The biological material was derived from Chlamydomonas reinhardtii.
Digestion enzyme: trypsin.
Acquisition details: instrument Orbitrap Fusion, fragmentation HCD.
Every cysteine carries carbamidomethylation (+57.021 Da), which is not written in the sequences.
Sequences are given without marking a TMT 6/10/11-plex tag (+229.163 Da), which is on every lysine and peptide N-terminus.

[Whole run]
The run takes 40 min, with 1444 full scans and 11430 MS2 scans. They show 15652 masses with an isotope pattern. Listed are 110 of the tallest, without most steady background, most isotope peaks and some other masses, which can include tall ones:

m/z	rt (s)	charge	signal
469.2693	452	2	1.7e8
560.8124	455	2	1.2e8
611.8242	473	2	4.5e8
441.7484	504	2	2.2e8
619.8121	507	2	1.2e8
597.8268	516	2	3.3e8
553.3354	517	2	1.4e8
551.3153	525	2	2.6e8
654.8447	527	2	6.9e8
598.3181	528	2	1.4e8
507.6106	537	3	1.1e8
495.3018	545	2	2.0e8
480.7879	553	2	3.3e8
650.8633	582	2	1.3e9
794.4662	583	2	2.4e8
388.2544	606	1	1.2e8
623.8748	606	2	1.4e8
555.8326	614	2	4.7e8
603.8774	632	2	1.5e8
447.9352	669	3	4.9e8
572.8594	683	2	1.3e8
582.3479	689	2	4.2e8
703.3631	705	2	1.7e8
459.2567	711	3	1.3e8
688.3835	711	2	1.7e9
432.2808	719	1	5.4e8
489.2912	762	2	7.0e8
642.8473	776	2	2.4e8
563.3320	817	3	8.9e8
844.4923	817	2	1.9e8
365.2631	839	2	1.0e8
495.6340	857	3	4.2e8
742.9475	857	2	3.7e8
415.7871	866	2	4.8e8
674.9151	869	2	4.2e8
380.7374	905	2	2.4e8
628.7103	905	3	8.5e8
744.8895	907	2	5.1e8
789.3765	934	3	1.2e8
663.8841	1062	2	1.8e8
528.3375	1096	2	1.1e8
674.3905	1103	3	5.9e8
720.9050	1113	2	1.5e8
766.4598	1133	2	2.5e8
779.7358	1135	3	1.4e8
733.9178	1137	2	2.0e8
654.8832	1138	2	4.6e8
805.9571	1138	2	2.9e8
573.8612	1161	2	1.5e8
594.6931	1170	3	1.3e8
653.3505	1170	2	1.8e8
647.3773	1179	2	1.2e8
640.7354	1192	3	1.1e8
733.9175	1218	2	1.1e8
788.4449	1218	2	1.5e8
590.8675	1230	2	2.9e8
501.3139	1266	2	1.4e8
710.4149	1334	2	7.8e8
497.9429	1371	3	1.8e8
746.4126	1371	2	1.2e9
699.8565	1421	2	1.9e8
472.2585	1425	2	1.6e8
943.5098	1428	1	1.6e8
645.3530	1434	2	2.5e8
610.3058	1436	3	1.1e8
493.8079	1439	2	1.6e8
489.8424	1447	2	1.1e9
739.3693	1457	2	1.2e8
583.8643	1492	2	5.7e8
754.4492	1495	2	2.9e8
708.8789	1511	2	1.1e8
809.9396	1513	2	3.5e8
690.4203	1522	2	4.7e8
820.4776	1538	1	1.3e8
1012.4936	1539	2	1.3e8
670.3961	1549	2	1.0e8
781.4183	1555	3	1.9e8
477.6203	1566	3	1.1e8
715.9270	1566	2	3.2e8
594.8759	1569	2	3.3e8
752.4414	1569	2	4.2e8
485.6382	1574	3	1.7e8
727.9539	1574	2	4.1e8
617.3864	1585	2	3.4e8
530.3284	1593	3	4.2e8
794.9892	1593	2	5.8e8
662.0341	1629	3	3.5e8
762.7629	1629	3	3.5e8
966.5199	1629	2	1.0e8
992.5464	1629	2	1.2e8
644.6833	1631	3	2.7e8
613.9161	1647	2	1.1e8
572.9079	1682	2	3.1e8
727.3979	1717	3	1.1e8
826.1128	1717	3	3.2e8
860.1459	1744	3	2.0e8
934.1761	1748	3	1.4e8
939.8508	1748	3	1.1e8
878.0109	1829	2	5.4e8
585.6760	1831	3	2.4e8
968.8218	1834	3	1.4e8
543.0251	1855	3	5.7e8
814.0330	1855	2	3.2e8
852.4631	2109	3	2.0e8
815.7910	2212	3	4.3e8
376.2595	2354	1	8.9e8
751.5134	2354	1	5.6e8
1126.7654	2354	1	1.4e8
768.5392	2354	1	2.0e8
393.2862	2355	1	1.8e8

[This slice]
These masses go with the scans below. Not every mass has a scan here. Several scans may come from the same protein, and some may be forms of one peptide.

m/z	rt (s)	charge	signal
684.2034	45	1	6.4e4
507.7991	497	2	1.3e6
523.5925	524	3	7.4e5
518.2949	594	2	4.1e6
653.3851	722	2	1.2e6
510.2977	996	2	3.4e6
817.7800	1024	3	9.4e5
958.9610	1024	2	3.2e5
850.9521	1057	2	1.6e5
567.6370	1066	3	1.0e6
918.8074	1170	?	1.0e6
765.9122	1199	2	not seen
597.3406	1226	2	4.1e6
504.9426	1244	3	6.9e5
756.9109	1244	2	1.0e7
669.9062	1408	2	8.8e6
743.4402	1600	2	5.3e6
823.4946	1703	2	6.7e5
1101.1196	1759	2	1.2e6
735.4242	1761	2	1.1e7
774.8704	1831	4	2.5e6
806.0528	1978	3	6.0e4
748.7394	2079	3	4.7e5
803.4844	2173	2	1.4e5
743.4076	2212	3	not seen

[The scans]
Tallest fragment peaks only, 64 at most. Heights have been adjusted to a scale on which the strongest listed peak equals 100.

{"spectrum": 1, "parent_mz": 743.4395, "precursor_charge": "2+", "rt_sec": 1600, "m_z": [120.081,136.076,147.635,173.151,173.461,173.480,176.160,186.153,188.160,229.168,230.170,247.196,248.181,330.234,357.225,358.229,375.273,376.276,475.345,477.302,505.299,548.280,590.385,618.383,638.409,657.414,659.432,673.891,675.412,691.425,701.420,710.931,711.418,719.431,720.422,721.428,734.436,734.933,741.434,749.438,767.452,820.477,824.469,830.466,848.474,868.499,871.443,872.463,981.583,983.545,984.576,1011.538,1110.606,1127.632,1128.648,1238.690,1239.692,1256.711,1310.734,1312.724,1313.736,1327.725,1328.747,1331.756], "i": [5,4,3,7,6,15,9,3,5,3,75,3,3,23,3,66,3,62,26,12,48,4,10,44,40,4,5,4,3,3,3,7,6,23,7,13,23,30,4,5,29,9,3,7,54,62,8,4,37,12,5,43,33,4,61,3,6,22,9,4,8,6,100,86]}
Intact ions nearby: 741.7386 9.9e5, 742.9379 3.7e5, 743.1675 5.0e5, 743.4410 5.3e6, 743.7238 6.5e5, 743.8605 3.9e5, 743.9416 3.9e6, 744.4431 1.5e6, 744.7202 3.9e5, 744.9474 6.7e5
Labelled peaks:
  376.276 y1 +K
  475.345 y2 +V
  638.409 y3 +Y
  767.452 y4 +E
  868.499 y5 +T
  981.583 y6 +L
  1128.648 y7 +F
  358.229 b1 +Q
  505.299 b2 +F
  618.383 b3 +L
  719.431 b4 +T
  848.474 b5 +E
  1011.538 b6 +Y
  1110.606 b7 +V
  749.438 y4-H2O
  701.420 b4-H2O
  830.466 b5-H2O
  330.234 a1
  477.302 a2
  590.385 a3
  820.477 a5
  983.545 a6
  734.436 precursor-H2O²⁺
  734.933 precursor-NH3²⁺
  120.081 immonium F
  136.076 immonium Y
  230.170 tag ion
Match: QFLTEYVK (high, 99%)

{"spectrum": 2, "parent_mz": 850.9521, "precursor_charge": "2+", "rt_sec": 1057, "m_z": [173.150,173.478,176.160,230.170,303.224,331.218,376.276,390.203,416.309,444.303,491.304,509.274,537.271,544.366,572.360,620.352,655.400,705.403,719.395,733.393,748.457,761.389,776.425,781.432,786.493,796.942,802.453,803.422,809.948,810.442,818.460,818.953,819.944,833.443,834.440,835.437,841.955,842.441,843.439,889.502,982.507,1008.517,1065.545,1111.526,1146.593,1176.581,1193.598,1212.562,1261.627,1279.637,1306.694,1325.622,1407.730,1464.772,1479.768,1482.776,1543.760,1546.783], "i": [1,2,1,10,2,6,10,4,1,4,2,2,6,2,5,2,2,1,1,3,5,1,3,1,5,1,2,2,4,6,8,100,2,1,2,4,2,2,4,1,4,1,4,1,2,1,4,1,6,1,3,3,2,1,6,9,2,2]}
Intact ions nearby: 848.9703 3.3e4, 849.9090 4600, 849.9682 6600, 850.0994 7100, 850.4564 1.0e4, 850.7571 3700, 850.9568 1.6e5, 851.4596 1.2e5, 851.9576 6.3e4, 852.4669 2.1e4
Labelled peaks:
  376.276 y1 +K
  491.304 y2 +D
  620.352 y3 +E
  835.437 y5 +SQ
  982.507 y6 +F
  331.218 b1 +T
  444.303 b2 +I
  572.360 b3 +Q
  719.395 b4 +M[+15.9949]
  1325.622 b9
  1065.545 y7-CH4SO
  1111.526 y7-H2O
  1193.598 y8-CH4SO
  655.400 b4-CH4SO
  889.502 b6-CH4SO
  1146.593 b8-CH4SO
  1261.627 b9-CH4SO
  303.224 a1
  416.309 a2
  544.366 a3
  818.953 precursor-CH4SO²⁺
  842.441 precursor-NH3²⁺
  230.170 tag ion
Match: TIQM[+15.9949]FSQEDK (high, 99%)

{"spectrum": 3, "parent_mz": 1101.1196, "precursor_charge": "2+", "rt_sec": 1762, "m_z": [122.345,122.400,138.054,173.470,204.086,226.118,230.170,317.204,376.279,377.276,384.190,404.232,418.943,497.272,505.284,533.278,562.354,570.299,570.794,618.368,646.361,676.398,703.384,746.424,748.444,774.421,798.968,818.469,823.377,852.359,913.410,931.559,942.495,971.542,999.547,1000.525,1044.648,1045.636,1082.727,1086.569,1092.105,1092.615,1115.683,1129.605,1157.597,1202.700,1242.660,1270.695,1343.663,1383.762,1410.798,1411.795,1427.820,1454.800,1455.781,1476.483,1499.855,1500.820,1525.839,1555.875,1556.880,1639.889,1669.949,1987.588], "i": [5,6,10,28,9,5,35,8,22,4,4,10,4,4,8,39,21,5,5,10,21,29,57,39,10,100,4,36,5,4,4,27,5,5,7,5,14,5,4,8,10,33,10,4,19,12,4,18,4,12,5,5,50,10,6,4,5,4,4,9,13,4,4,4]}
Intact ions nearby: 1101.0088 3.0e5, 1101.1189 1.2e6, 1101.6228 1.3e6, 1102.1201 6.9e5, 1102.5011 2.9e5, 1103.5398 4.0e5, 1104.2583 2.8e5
Labelled peaks:
  376.279 y1 +K
  562.354 y2 +W
  676.398 y3 +N
  818.469 y5 +AA
  931.559 y6 +I
  1044.648 y7 +I
  1115.683 y8 +A
  1202.700 y9 +S
  1427.820 y11 +PQ
  1555.875 y13 +GA
  317.204 b1 +S
  404.232 b2 +S
  533.278 b3 +E
  646.361 b4 +L
  703.384 b5 +G
  774.421 b6 +A
  999.547 b8 +PQ
  1086.569 b9 +S
  1157.597 b10 +A
  1270.695 b11 +I
  1383.762 b12 +I
  1454.800 b13 +A
  1525.839 b14 +A
  1639.889 b15 +N
  1410.798 y11-NH3
  505.284 a3
  618.368 a4
  746.424 a6
  971.542 a8
  1129.605 a10
  1092.105 precursor-H2O²⁺
  1092.615 precursor-NH3²⁺
  226.118 int(PQ)
  384.190 int(APQS)
  497.272 int(PQSAI)
  230.170 tag ion
  1411.795 y11-NH3 isotope
  1556.880 y13 isotope
Match: SSELGAPQSAIIAANWK (high, 99%)

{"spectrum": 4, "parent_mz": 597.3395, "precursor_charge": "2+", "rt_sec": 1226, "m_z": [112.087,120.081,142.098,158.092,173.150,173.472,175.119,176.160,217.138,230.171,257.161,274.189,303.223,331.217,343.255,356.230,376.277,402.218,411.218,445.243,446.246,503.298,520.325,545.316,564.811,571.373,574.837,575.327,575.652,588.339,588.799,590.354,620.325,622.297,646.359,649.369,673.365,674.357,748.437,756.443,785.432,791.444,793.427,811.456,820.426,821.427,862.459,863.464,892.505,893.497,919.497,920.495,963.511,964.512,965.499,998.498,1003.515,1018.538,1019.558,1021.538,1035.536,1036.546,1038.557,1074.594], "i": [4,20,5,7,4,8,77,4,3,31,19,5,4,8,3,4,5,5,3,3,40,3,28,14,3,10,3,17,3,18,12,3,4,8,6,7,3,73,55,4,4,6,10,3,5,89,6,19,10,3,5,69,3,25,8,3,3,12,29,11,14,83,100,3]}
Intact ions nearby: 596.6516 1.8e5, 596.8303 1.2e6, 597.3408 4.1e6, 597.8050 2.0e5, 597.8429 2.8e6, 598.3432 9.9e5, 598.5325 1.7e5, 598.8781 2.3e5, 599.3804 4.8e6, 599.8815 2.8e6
Labelled peaks:
  175.119 y1 +R
  274.189 y2 +V
  520.325 y4 +FV
  649.369 y5 +E
  748.437 y6 +V
  863.464 y7 +D
  331.217 b1 +T
  446.246 b2 +D
  545.316 b3 +V
  674.357 b4 +E
  821.427 b5 +F
  920.495 b6 +V
  1019.558 b7 +V
  158.092 y1-NH3
  257.161 y2-NH3
  356.230 y3-NH3
  503.298 y4-NH3
  303.223 a1
  646.359 a4
  793.427 a5
  892.505 a6
  588.339 precursor-H2O²⁺
  112.087 immonium R-NH3
  120.081 immonium F
  230.171 tag ion
Match: TDVEFVVR (high, 99%)
Likely interfering peptide: GDFAIEVGR (2+), giving b2 402.218, b4 620.325, y7 791.444, b6 862.459, b8 1018.538

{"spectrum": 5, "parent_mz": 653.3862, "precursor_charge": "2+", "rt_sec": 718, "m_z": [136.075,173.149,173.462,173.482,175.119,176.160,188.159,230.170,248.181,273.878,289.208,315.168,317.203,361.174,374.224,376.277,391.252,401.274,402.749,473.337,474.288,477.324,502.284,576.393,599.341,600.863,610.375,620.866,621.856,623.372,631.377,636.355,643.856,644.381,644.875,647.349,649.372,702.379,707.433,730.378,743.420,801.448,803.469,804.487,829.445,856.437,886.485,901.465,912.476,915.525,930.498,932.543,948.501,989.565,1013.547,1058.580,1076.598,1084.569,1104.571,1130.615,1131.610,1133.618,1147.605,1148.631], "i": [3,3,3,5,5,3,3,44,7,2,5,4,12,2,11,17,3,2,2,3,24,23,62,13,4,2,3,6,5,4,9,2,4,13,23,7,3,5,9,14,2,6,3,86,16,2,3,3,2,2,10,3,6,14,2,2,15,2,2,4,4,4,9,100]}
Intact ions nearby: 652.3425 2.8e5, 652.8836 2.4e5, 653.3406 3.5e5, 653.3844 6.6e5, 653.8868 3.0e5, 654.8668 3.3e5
Labelled peaks:
  376.277 y1 +K
  477.324 y2 +T
  576.393 y3 +V
  707.433 y4 +M
  804.487 y5 +P
  402.749 y5²⁺
  932.543 y6 +Q
  989.565 y7 +G
  317.203 b1 +S
  374.224 b2 +G
  502.284 b3 +Q
  599.341 b4 +P
  730.378 b5 +M
  829.445 b6 +V
  930.498 b7 +T
  915.525 y6-NH3
  912.476 b7-H2O
  289.208 a1
  474.288 a3
  702.379 a5
  801.448 a6
  644.381 precursor-H2O²⁺
  644.875 precursor-NH3²⁺
  230.170 tag ion
Match: SGQPMVTK (high, 99%)

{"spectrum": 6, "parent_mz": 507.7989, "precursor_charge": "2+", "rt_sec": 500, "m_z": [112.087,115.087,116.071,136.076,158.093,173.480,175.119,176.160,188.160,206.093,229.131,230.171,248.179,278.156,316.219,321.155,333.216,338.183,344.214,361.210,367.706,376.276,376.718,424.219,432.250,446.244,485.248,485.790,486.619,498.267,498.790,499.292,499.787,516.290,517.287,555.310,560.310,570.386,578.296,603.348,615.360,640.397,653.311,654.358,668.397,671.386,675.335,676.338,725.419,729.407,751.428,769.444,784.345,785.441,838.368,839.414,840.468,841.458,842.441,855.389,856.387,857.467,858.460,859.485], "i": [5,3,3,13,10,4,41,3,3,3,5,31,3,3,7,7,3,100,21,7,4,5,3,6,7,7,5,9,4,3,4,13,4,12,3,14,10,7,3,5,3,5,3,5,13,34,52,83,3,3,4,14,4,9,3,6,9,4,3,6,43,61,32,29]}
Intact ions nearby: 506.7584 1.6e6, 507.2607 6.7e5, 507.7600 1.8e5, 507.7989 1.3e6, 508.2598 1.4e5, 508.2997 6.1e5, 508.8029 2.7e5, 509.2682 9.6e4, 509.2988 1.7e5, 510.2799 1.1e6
Labelled peaks:
  175.119 y1 +R
  671.386 y6
  344.214 b1 +N
  555.310 b3 +PN
  668.397 b4 +L
  769.444 b5 +T
  158.093 y1-NH3
  229.131 y2-NH3
  654.358 y6-NH3
  751.428 b5-H2O
  316.219 a1
  640.397 a4
  498.790 precursor-H2O²⁺
  499.292 precursor-NH3²⁺
  112.087 immonium R-NH3
  230.171 tag ion
Match: NPNLTAR (high, 98%)

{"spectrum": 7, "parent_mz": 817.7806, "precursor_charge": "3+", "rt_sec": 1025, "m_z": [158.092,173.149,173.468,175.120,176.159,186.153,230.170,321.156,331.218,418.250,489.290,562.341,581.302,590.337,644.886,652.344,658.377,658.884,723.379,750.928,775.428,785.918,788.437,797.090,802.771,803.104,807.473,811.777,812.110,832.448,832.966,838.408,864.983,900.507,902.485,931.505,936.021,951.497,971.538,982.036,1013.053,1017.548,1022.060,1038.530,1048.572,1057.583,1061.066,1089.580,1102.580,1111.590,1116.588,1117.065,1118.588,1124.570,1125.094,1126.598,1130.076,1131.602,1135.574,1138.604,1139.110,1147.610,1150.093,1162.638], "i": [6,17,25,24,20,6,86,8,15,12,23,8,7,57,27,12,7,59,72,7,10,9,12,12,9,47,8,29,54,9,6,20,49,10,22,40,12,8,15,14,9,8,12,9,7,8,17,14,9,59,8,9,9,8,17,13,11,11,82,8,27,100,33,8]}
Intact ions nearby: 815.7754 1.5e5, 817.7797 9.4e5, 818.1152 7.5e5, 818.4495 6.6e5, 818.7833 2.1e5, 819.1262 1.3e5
Labelled peaks: -
Match: none found

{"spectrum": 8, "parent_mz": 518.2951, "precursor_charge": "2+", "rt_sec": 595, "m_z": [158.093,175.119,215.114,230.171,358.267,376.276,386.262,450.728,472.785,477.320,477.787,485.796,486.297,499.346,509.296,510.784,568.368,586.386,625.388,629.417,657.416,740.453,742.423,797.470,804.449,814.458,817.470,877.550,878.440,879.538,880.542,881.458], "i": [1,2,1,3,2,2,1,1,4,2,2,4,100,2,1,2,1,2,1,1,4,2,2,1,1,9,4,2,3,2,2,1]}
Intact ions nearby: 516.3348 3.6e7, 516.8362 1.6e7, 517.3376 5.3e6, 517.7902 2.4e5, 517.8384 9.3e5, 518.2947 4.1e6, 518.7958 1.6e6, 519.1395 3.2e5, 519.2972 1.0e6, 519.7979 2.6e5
Labelled peaks:
  175.119 y1 +R
  386.262 b2 +GV
  499.346 b3 +L
  586.386 b4 +S
  657.416 b5 +A
  804.449 b6 +M[+15.9949]
  158.093 y1-NH3
  215.114 y2-NH3
  568.368 b4-H2O
  740.453 b6-CH4SO
  797.470 b7-CH4SO
  358.267 a2
  629.417 a5
  486.297 precursor-CH4SO²⁺
  509.296 precursor-H2O²⁺
  230.171 tag ion
Match: GVLSAM[+15.9949]GR (fairly high, 90%)

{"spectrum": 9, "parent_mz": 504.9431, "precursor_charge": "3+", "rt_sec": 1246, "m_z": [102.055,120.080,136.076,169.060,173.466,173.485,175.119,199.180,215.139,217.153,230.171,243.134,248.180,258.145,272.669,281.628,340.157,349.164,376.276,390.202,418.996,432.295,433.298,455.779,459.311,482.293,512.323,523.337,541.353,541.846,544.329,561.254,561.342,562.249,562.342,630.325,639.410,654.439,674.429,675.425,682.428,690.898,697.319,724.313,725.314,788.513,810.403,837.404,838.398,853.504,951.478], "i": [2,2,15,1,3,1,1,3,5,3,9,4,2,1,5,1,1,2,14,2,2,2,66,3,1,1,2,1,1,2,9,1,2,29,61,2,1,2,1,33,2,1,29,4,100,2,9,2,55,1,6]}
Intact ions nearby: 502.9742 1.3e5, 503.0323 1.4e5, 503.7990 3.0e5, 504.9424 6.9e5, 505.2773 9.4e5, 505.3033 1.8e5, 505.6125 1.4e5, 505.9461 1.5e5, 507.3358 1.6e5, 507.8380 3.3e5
Labelled peaks:
  376.276 y1 +K
  433.298 y2 +G
  217.153 y2²⁺
  562.342 y3 +E
  675.425 y4 +L
  788.513 y5 +I
  390.202 b1 +C
  562.249 b3 +DG
  725.314 b4 +Y
  838.398 b5 +I
  951.478 b6 +L
  544.329 y3-H2O
  272.669 y3-H2O²⁺
  697.319 a4
  810.403 a5
  215.139 int(LE-CO)
  243.134 int(LE)
  102.055 immonium E
  136.076 immonium Y
  230.171 tag ion
Match: CDGYILEGK (high, 99%)

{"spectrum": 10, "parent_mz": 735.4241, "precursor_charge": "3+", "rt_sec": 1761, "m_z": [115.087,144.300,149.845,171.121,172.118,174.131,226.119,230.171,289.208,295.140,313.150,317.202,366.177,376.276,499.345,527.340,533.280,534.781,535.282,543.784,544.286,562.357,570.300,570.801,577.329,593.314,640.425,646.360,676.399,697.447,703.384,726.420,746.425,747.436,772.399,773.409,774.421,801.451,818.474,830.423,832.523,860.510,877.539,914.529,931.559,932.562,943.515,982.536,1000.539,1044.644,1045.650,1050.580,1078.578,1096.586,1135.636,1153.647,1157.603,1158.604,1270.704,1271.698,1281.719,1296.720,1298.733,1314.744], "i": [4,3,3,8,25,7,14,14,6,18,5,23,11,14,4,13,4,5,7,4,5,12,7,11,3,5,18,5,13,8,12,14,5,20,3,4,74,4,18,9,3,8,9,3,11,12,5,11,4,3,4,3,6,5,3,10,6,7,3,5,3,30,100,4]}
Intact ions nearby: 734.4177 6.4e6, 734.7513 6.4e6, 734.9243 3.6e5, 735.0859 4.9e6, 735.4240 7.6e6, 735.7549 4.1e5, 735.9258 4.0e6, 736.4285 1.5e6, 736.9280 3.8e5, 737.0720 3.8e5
Labelled peaks:
  376.276 y1 +K
  562.357 y2 +W
  676.399 y3 +N
  747.436 y4 +A
  818.474 y5 +A
  931.559 y6 +I
  1044.644 y7 +I
  317.202 b1 +S
  533.280 b3 +SE
  646.360 b4 +L
  703.384 b5 +G
  774.421 b6 +A
  1157.603 b10
  801.451 y5-NH3
  914.529 y6-NH3
  289.208 a1
  746.425 a6
  226.119 int(GAP)
  295.140 int(PQS-H2O)
  313.150 int(PQS)
  230.171 tag ion
  932.562 y6 isotope
  1045.650 y7 isotope
  1158.604 b10 isotope
Match: SSELGAPQSAIIAANWK at M+3 (fairly high, 90%)

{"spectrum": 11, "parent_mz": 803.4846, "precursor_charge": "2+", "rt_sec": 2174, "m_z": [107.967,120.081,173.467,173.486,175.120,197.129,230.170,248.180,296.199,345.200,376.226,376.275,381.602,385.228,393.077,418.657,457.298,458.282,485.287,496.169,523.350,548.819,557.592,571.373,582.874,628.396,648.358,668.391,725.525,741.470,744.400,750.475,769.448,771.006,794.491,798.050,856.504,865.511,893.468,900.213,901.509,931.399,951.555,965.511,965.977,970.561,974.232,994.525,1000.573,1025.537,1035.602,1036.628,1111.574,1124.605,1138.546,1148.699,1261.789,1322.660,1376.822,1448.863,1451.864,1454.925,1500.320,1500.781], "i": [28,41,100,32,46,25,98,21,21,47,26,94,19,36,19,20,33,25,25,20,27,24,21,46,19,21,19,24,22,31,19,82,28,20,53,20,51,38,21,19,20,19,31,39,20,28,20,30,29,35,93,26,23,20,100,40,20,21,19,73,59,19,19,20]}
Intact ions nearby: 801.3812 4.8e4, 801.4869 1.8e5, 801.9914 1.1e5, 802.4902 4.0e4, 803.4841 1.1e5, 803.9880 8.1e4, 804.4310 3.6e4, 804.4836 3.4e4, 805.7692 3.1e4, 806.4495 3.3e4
Labelled peaks:
  376.275 y1 +K
  523.350 y2 +F
  750.475 y4 +NL
  865.511 y5 +D
  1035.602 y7 +GL
  1148.699 y8 +L
  1261.789 y9 +L
  345.200 b1 +D
  458.282 b2 +L
  571.373 b3 +L
  628.396 b4 +G
  741.470 b5 +L
  856.504 b6 +D
  970.561 b7 +N
  794.491 precursor-H2O²⁺
  120.081 immonium F
  230.170 tag ion
Match: DLLGLDNLFK (high, 99%)

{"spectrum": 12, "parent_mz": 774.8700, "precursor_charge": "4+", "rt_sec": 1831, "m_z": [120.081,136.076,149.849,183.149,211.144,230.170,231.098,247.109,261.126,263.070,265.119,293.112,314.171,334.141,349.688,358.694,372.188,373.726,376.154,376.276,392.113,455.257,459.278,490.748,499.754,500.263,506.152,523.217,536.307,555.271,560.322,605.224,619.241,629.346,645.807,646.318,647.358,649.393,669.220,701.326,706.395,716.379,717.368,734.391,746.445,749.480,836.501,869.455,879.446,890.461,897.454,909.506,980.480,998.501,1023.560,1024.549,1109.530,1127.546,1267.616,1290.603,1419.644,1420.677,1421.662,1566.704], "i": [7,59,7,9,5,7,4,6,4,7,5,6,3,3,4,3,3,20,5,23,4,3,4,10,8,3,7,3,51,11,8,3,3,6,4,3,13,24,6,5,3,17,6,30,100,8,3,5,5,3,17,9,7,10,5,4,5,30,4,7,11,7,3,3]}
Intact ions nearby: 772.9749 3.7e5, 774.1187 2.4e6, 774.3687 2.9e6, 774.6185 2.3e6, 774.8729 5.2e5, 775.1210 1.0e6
Labelled peaks:
  376.276 y1 +K
  536.307 y2 +C
  649.393 y3 +L
  746.445 y4 +P
  373.726 y4²⁺
  909.506 y5 +Y
  455.257 y5²⁺
  1023.560 y6 +N
  1267.616 y8 +DE
  459.278 b3 +GAT
  560.322 b4 +T
  647.358 b5 +S
  734.391 b6 +S
  897.454 b7 +Y
  998.501 b8 +T
  1127.546 b9 +E
  1290.603 b10 +Y
  1419.644 b11 +E
  1566.704 b12 +F
  629.346 b5-H2O
  716.379 b6-H2O
  879.446 b7-H2O
  980.480 b8-H2O
  1109.530 b9-H2O
  706.395 a6
  869.455 a7
  183.149 int(PL-CO)
  211.144 int(PL)
  231.098 int(TE)
  247.109 int(YT-H2O)
  261.126 int(LM[+15.9949])
  263.070 int(M[+15.9949]D)
  265.119 int(YT)
  293.112 int(EY)
  376.154 int(LM[+15.9949]D)
  392.113 int(M[+15.9949]DE)
  120.081 immonium F
  136.076 immonium Y
  230.170 tag ion
Match: GATTSSYTEYEFLM[+15.9949]DENYPLCK at M+3 (high, 99%)

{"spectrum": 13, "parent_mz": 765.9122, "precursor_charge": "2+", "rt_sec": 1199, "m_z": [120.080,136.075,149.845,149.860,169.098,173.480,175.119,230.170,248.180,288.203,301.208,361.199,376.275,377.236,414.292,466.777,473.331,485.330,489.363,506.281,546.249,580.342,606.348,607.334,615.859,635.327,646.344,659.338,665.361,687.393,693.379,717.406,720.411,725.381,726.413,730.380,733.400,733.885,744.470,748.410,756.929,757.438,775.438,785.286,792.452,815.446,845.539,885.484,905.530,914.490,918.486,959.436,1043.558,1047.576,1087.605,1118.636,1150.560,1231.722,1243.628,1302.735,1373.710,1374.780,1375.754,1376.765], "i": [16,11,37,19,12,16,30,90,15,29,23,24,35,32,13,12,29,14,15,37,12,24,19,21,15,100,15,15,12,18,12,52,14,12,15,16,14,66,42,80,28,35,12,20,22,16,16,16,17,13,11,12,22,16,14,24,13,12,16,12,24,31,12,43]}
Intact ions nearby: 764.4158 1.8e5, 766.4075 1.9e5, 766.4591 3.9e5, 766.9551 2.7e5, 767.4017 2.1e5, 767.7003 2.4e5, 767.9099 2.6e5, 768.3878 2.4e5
Labelled peaks:
  175.119 y1 +R
  288.203 y2 +L
  885.484 y8
  646.344 b4
  1243.628 b10
  725.381 b5-H2O
  230.170 tag ion
Match: GEVMPTVGQDLR (fairly high, 90%)

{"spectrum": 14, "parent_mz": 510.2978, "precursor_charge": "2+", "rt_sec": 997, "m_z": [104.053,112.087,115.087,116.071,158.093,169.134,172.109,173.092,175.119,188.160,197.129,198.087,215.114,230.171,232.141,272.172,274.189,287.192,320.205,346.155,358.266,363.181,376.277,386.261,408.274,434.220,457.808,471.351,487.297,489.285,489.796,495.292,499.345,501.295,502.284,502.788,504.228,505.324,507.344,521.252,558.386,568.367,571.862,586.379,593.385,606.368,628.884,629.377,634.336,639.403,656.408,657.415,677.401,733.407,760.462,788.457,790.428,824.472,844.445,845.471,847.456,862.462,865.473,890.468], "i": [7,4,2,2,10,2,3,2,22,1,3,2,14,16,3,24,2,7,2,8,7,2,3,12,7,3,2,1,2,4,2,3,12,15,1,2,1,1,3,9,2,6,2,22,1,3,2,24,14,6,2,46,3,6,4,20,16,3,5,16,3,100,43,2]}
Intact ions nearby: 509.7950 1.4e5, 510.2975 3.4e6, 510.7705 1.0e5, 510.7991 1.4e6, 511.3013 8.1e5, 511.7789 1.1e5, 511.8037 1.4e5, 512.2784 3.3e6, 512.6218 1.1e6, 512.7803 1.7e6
Compared with scan 8, this peptide measures about 15.99 Da lighter. Shared peaks include scan 8's b2, b3, b4, b5 and y1. Moved by the same mass: that scan's b6 to 788.457.
Labelled peaks:
  175.119 y1 +R
  232.141 y2 +G
  363.181 y3 +M
  434.220 y4 +A
  521.252 y5 +S
  634.336 y6 +L
  733.407 y7 +V
  287.192 b1 +G
  386.261 b2 +V
  499.345 b3 +L
  586.379 b4 +S
  657.415 b5 +A
  788.457 b6 +M
  845.471 b7 +G
  158.093 y1-NH3
  215.114 y2-NH3
  346.155 y3-NH3
  504.228 y5-NH3
  568.367 b4-H2O
  639.403 b5-H2O
  358.266 a2
  471.351 a3
  558.386 a4
  760.462 a6
  501.295 precursor-H2O²⁺
  104.053 immonium M
  112.087 immonium R-NH3
  230.171 tag ion
Match: GVLSAMGR (high, 99%)

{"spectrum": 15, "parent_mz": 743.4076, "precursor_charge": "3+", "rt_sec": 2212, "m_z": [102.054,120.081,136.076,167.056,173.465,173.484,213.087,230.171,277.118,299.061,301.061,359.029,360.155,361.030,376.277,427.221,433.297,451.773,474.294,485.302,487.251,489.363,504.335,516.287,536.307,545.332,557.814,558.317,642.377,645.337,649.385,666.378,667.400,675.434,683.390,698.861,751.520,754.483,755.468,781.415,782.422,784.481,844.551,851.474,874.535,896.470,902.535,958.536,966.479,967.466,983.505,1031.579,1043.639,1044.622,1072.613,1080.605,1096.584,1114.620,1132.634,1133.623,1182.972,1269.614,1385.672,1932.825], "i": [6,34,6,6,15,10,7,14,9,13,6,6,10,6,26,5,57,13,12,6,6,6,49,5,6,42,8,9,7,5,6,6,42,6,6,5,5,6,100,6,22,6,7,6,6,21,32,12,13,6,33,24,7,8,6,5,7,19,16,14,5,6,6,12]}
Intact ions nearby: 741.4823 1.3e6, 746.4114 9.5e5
Labelled peaks:
  376.277 y1 +K
  433.297 y2 +G
  504.335 y3 +A
  667.400 y4 +Y
  782.422 y5 +D
  896.470 y6 +N
  983.505 y7 +S
  1096.584 y8 +L
  474.294 b2 +MI
  545.332 b3 +A
  642.377 b4 +P
  755.468 b5 +L
  902.535 b6 +F
  1031.579 b7 +E
  1132.634 b8 +T
  649.385 y4-H2O
  966.479 y7-NH3
  1114.620 b8-H2O
  277.118 int(FE)
  487.251 int(PLFE)
  102.054 immonium E
  120.081 immonium F
  136.076 immonium Y
  230.171 tag ion
Match: MIAPLFETLSNDYAGK (high, 99%)

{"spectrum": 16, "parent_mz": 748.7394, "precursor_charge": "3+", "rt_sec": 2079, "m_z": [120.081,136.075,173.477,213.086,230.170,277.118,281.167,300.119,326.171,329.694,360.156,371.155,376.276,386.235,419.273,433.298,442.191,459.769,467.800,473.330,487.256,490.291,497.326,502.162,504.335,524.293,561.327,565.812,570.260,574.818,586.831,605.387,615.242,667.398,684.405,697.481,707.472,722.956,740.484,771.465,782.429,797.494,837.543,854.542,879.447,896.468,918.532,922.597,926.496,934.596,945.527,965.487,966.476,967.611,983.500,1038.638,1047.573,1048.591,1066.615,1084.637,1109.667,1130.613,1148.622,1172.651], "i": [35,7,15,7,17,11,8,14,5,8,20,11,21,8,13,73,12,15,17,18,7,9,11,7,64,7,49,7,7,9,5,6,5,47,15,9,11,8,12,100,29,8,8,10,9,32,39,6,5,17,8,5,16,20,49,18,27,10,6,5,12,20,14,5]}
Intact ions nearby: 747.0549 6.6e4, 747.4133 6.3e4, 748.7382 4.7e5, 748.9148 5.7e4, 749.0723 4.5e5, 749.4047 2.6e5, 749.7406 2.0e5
Relative to scan 15, the neutral mass is about 16.00 Da heavier. The peaks in common include that scan's y1, y2, y3, y4, y5, y6 and y7. Moved by the same mass: scan 15's b2 to 490.291, b3 to 561.327, b5 to 771.465, b6 to 918.532, b7 to 1047.573.
Labelled peaks:
  376.276 y1 +K
  433.298 y2 +G
  504.335 y3 +A
  667.398 y4 +Y
  782.429 y5 +D
  896.468 y6 +N
  983.500 y7 +S
  490.291 b2 +M[+15.9949]I
  561.327 b3 +A
  771.465 b5 +PL
  918.532 b6 +F
  1047.573 b7 +E
  1148.622 b8 +T
  879.447 y6-NH3
  965.487 y7-H2O
  966.476 y7-NH3
  497.326 b3-CH4SO
  1130.613 b8-H2O
  277.118 int(FE)
  487.256 int(PLFE)
  120.081 immonium F
  136.075 immonium Y
  230.170 tag ion
Match: M[+15.9949]IAPLFETLSNDYAGK (high, 99%)

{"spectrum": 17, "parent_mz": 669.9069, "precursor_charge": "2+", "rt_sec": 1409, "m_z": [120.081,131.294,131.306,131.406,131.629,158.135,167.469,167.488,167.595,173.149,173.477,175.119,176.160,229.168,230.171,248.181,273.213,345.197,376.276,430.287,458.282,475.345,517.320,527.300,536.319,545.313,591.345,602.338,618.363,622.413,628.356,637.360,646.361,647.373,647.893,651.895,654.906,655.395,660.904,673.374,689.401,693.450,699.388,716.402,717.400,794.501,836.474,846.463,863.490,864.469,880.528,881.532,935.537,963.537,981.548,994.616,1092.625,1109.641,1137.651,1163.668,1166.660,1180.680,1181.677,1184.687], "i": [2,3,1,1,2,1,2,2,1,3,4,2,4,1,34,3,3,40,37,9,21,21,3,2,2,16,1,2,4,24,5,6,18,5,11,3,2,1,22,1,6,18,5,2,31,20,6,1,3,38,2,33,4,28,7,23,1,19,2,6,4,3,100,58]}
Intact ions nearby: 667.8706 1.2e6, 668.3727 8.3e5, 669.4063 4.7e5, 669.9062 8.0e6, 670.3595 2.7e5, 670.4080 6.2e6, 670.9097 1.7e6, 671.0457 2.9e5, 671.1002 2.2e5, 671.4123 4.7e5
Labelled peaks:
  376.276 y1 +K
  475.345 y2 +V
  622.413 y3 +F
  693.450 y4 +A
  794.501 y5 +T
  881.532 y6 +S
  994.616 y7 +L
  345.197 b1 +D
  458.282 b2 +L
  545.313 b3 +S
  646.361 b4 +T
  717.400 b5 +A
  864.469 b6 +F
  963.537 b7 +V
  527.300 b3-H2O
  628.356 b4-H2O
  699.388 b5-H2O
  846.463 b6-H2O
  430.287 a2
  517.320 a3
  618.363 a4
  689.401 a5
  836.474 a6
  935.537 a7
  660.904 precursor-H2O²⁺
  120.081 immonium F
  230.171 tag ion
Match: DLSTAFVK (high, 99%)

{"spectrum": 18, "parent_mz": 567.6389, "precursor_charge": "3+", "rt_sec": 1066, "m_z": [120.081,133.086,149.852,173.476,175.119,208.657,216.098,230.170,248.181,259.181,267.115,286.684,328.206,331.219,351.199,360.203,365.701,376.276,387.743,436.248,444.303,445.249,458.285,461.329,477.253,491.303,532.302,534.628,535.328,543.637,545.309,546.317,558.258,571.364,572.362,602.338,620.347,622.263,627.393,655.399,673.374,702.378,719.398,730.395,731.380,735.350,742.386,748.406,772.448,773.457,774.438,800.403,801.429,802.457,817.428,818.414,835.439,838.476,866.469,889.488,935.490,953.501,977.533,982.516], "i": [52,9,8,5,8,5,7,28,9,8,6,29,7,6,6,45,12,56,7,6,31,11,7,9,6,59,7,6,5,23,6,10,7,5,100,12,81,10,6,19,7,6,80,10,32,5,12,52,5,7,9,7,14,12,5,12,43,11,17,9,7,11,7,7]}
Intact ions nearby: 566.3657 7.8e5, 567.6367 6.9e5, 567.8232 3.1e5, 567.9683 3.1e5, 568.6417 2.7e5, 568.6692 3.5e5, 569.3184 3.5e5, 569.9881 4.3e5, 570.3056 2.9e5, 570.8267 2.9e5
The same neutral mass as scan 2, in a different charge state and at about the same time. Recurring here: that scan's b2, b3, b4, y1, y2, y3, y5 and y6.
Labelled peaks:
  376.276 y1 +K
  491.303 y2 +D
  620.347 y3 +E
  748.406 y4 +Q
  835.439 y5 +S
  982.516 y6 +F
  331.219 b1 +T
  444.303 b2 +I
  572.362 b3 +Q
  719.398 b4 +M[+15.9949]
  866.469 b5 +F
  953.501 b6 +S
  602.338 y3-H2O
  730.395 y4-H2O
  731.380 y4-NH3
  365.701 y4-H2O²⁺
  817.428 y5-H2O
  818.414 y5-NH3
  655.399 b4-CH4SO
  702.378 b4-NH3
  935.490 b6-H2O
  838.476 a5
  216.098 int(SQ)
  120.081 immonium F
  230.170 tag ion
Match: TIQM[+15.9949]FSQEDK (high, 99%)

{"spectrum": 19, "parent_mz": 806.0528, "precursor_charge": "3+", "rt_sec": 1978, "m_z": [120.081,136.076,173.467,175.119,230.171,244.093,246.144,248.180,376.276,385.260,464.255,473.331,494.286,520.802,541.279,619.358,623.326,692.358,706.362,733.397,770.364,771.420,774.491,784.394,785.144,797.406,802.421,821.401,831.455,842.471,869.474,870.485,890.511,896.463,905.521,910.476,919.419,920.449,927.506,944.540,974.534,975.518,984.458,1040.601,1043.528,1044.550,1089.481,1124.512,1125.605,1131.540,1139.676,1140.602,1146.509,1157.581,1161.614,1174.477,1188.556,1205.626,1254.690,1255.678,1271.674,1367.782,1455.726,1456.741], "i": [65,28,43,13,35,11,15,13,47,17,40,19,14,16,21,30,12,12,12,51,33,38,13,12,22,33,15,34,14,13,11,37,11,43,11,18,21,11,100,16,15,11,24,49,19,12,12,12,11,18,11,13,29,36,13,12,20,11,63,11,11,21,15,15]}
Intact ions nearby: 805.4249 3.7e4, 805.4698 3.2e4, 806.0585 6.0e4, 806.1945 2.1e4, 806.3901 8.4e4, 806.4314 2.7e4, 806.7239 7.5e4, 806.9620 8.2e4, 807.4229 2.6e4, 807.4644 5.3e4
Labelled peaks:
  175.119 y1 +R
  385.260 y3 +PI
  619.358 y5 +YA
  733.397 y6 +N
  896.463 y7 +Y
  1043.528 y8 +F
  1157.581 y9 +N
  494.286 b2 +TY
  623.326 b3 +E
  770.364 b4 +M[+15.9949]
  1089.481 b7 +FGD
  1146.509 b8 +G
  706.362 b4-CH4SO
  120.081 immonium F
  136.076 immonium Y
  230.171 tag ion
Match: TYEM[+15.9949]FGDGLNFYNYAPIR (high, 99%)

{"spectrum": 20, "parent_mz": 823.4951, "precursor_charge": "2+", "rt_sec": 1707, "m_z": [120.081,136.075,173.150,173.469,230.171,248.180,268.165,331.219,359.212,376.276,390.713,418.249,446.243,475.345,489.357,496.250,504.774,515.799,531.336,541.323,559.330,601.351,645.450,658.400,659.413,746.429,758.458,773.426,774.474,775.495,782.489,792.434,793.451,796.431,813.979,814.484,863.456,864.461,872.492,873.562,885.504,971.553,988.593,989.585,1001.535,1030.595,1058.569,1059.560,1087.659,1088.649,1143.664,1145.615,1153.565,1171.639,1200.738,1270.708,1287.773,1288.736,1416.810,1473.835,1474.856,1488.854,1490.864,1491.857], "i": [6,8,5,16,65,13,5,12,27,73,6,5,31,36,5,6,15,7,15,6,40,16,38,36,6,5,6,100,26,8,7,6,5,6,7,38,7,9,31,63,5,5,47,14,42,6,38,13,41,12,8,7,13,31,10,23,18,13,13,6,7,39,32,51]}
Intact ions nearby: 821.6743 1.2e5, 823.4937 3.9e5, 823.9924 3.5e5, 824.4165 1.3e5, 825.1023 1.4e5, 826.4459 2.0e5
Labelled peaks:
  376.276 y1 +K
  475.345 y2 +V
  645.450 y4 +GI
  873.562 y6 +VE
  988.593 y7 +D
  1087.659 y8 +V
  1200.738 y9 +I
  1287.773 y10 +S
  359.212 b1 +E
  446.243 b2 +S
  559.330 b3 +I
  658.400 b4 +V
  773.426 b5 +D
  872.492 b6 +V
  1001.535 b7 +E
  1058.569 b8 +G
  1171.639 b9 +I
  1270.708 b10 +V
  971.553 y7-NH3
  541.323 b3-H2O
  331.219 a1
  418.249 a2
  531.336 a3
  814.484 precursor-H2O²⁺
  230.171 tag ion
Match: ESIVDVEGIVK (high, 99%)

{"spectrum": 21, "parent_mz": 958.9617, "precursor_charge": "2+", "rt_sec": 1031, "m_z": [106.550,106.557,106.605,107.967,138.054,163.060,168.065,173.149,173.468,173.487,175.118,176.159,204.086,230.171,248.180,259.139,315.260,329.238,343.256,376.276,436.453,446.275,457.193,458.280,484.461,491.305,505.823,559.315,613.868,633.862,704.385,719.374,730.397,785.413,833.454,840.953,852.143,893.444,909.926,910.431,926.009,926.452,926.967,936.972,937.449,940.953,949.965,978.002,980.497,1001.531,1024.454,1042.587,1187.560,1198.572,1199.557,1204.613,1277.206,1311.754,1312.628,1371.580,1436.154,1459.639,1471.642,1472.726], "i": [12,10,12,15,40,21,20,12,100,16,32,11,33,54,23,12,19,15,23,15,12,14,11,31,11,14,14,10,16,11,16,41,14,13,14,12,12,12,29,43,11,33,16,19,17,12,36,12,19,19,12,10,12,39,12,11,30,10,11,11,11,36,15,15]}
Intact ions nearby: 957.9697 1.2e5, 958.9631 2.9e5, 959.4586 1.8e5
Labelled peaks:
  175.118 y1 +R
  446.275 y4 +AVT
  719.374 y7 +GSE
  937.449 y8 +W[+31.9898]
  1024.454 y9 +S
  1459.639 y13
  343.256 b1 +L
  458.280 b2 +D
  730.397 b5 +TGN
  893.444 b6 +Y
  980.497 b7 +S
  1198.572 b8 +W[+31.9898]
  1471.642 b11 +GSE
  259.139 y2-NH3
  315.260 a1
  949.965 precursor-H2O²⁺
  230.171 tag ion
Match: LDTGNYSW[+31.9898]GSEAVTR (fairly high, 90%)

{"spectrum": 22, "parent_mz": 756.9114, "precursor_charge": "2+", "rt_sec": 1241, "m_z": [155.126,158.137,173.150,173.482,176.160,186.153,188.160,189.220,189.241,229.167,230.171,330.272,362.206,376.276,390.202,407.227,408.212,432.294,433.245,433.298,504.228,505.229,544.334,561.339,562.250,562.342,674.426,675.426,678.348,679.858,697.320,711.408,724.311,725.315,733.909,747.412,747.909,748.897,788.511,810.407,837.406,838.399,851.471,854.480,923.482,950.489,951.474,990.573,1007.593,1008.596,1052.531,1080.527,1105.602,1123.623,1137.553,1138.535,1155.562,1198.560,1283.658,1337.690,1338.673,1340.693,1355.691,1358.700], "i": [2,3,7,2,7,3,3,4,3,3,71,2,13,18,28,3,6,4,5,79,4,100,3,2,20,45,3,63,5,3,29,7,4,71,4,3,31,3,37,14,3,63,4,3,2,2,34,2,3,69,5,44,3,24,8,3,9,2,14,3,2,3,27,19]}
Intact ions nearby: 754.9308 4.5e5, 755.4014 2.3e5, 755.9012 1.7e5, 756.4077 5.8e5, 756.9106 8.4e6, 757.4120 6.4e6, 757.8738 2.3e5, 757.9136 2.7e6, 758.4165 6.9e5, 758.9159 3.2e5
The same neutral mass as scan 9, in a different charge state and at about the same time. Recurring here: scan 9's b3, b4, b5, y1, y2, y3, y4 and y5.
Labelled peaks:
  376.276 y1 +K
  433.298 y2 +G
  562.342 y3 +E
  675.426 y4 +L
  788.511 y5 +I
  1008.596 y7 +GY
  1123.623 y8 +D
  390.202 b1 +C
  505.229 b2 +D
  562.250 b3 +G
  725.315 b4 +Y
  838.399 b5 +I
  1080.527 b7 +LE
  1137.553 b8 +G
  544.334 y3-H2O
  1105.602 y8-H2O
  362.206 a1
  697.320 a4
  810.407 a5
  1052.531 a7
  747.909 precursor-H2O²⁺
  230.171 tag ion
Match: CDGYILEGK (high, 99%)

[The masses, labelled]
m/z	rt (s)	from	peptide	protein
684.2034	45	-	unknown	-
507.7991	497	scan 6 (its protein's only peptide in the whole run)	NPNLTAR	ARID domain-containing protein (A0A2K3D2T6) (rests on one peptide)
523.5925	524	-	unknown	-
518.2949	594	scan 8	GVLSAM[+15.9949]GR	h43
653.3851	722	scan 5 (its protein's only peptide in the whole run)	SGQPMVTK	rps7 (rests on one peptide)
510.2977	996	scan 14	GVLSAMGR	h43
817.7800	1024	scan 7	unknown	-
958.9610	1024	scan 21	LDTGNYSW[+31.9898]GSEAVTR	40S ribosomal protein S8 (A8HVQ1)
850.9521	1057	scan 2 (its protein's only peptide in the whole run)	TIQM[+15.9949]FSQEDK	Uncharacterized protein (A8J460) (rests on one peptide)
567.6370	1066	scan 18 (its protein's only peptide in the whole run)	TIQM[+15.9949]FSQEDK	Uncharacterized protein (A8J460) (rests on one peptide)
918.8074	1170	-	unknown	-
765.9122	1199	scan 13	GEVMPTVGQDLR	aspartate--tRNA ligase (A8J1X8)
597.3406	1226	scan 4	TDVEFVVR	VLE
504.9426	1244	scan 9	CDGYILEGK	40S ribosomal protein S8 (A8HVQ1)
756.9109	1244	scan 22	CDGYILEGK	40S ribosomal protein S8 (A8HVQ1)
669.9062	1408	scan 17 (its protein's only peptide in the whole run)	DLSTAFVK	Rap38 (rests on one peptide)
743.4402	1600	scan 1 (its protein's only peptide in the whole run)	QFLTEYVK	cox2 (rests on one peptide)
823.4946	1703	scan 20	ESIVDVEGIVK	aspartate--tRNA ligase (A8J1X8)
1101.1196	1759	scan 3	SSELGAPQSAIIAANWK	h43
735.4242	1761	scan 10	SSELGAPQSAIIAANWK at M+3	h43
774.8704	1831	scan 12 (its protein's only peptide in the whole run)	GATTSSYTEYEFLM[+15.9949]DENYPLCK at M+3	Uncharacterized protein (A8J460) (rests on one peptide)
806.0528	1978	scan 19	TYEM[+15.9949]FGDGLNFYNYAPIR	VLE
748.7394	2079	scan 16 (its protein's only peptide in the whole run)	M[+15.9949]IAPLFETLSNDYAGK	TRXH (rests on one peptide)
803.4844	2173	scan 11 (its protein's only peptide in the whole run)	DLLGLDNLFK	Uncharacterized protein (A0A2K3DAN2) (rests on one peptide)
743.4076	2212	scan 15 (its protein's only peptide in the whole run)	MIAPLFETLSNDYAGK	TRXH (rests on one peptide)

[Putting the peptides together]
- Scans 2, 12 and 18: 2 peptides of Uncharacterized protein (CHLRE_08g368850v5, A8J460). These scans cover residues 91-112 and 153-162 of its 252 residues.
- Scans 3, 8, 10 and 14: 2 peptides of Fe-assimilating protein 1 (h43, Q9LD42). These scans cover residues 327-334 and 336-352 of its 362 residues.
- Scans 4 and 19: 2 peptides of Subtilase-like serine protease (VLE, A9ZNH0). These scans cover residues 139-146 and 1028-1045 of its 1117 residues.
- Scans 9, 21 and 22: 2 peptides of 40S ribosomal protein S8 (CHLRE_06g272800v5, A8HVQ1). These scans cover residues 61-75 and 183-191 of its 208 residues.
- Scans 13 and 20: 2 peptides of aspartate--tRNA ligase (CHLRE_06g279150v5, A8J1X8). These scans cover residues 152-162 and 213-224 of its 545 residues.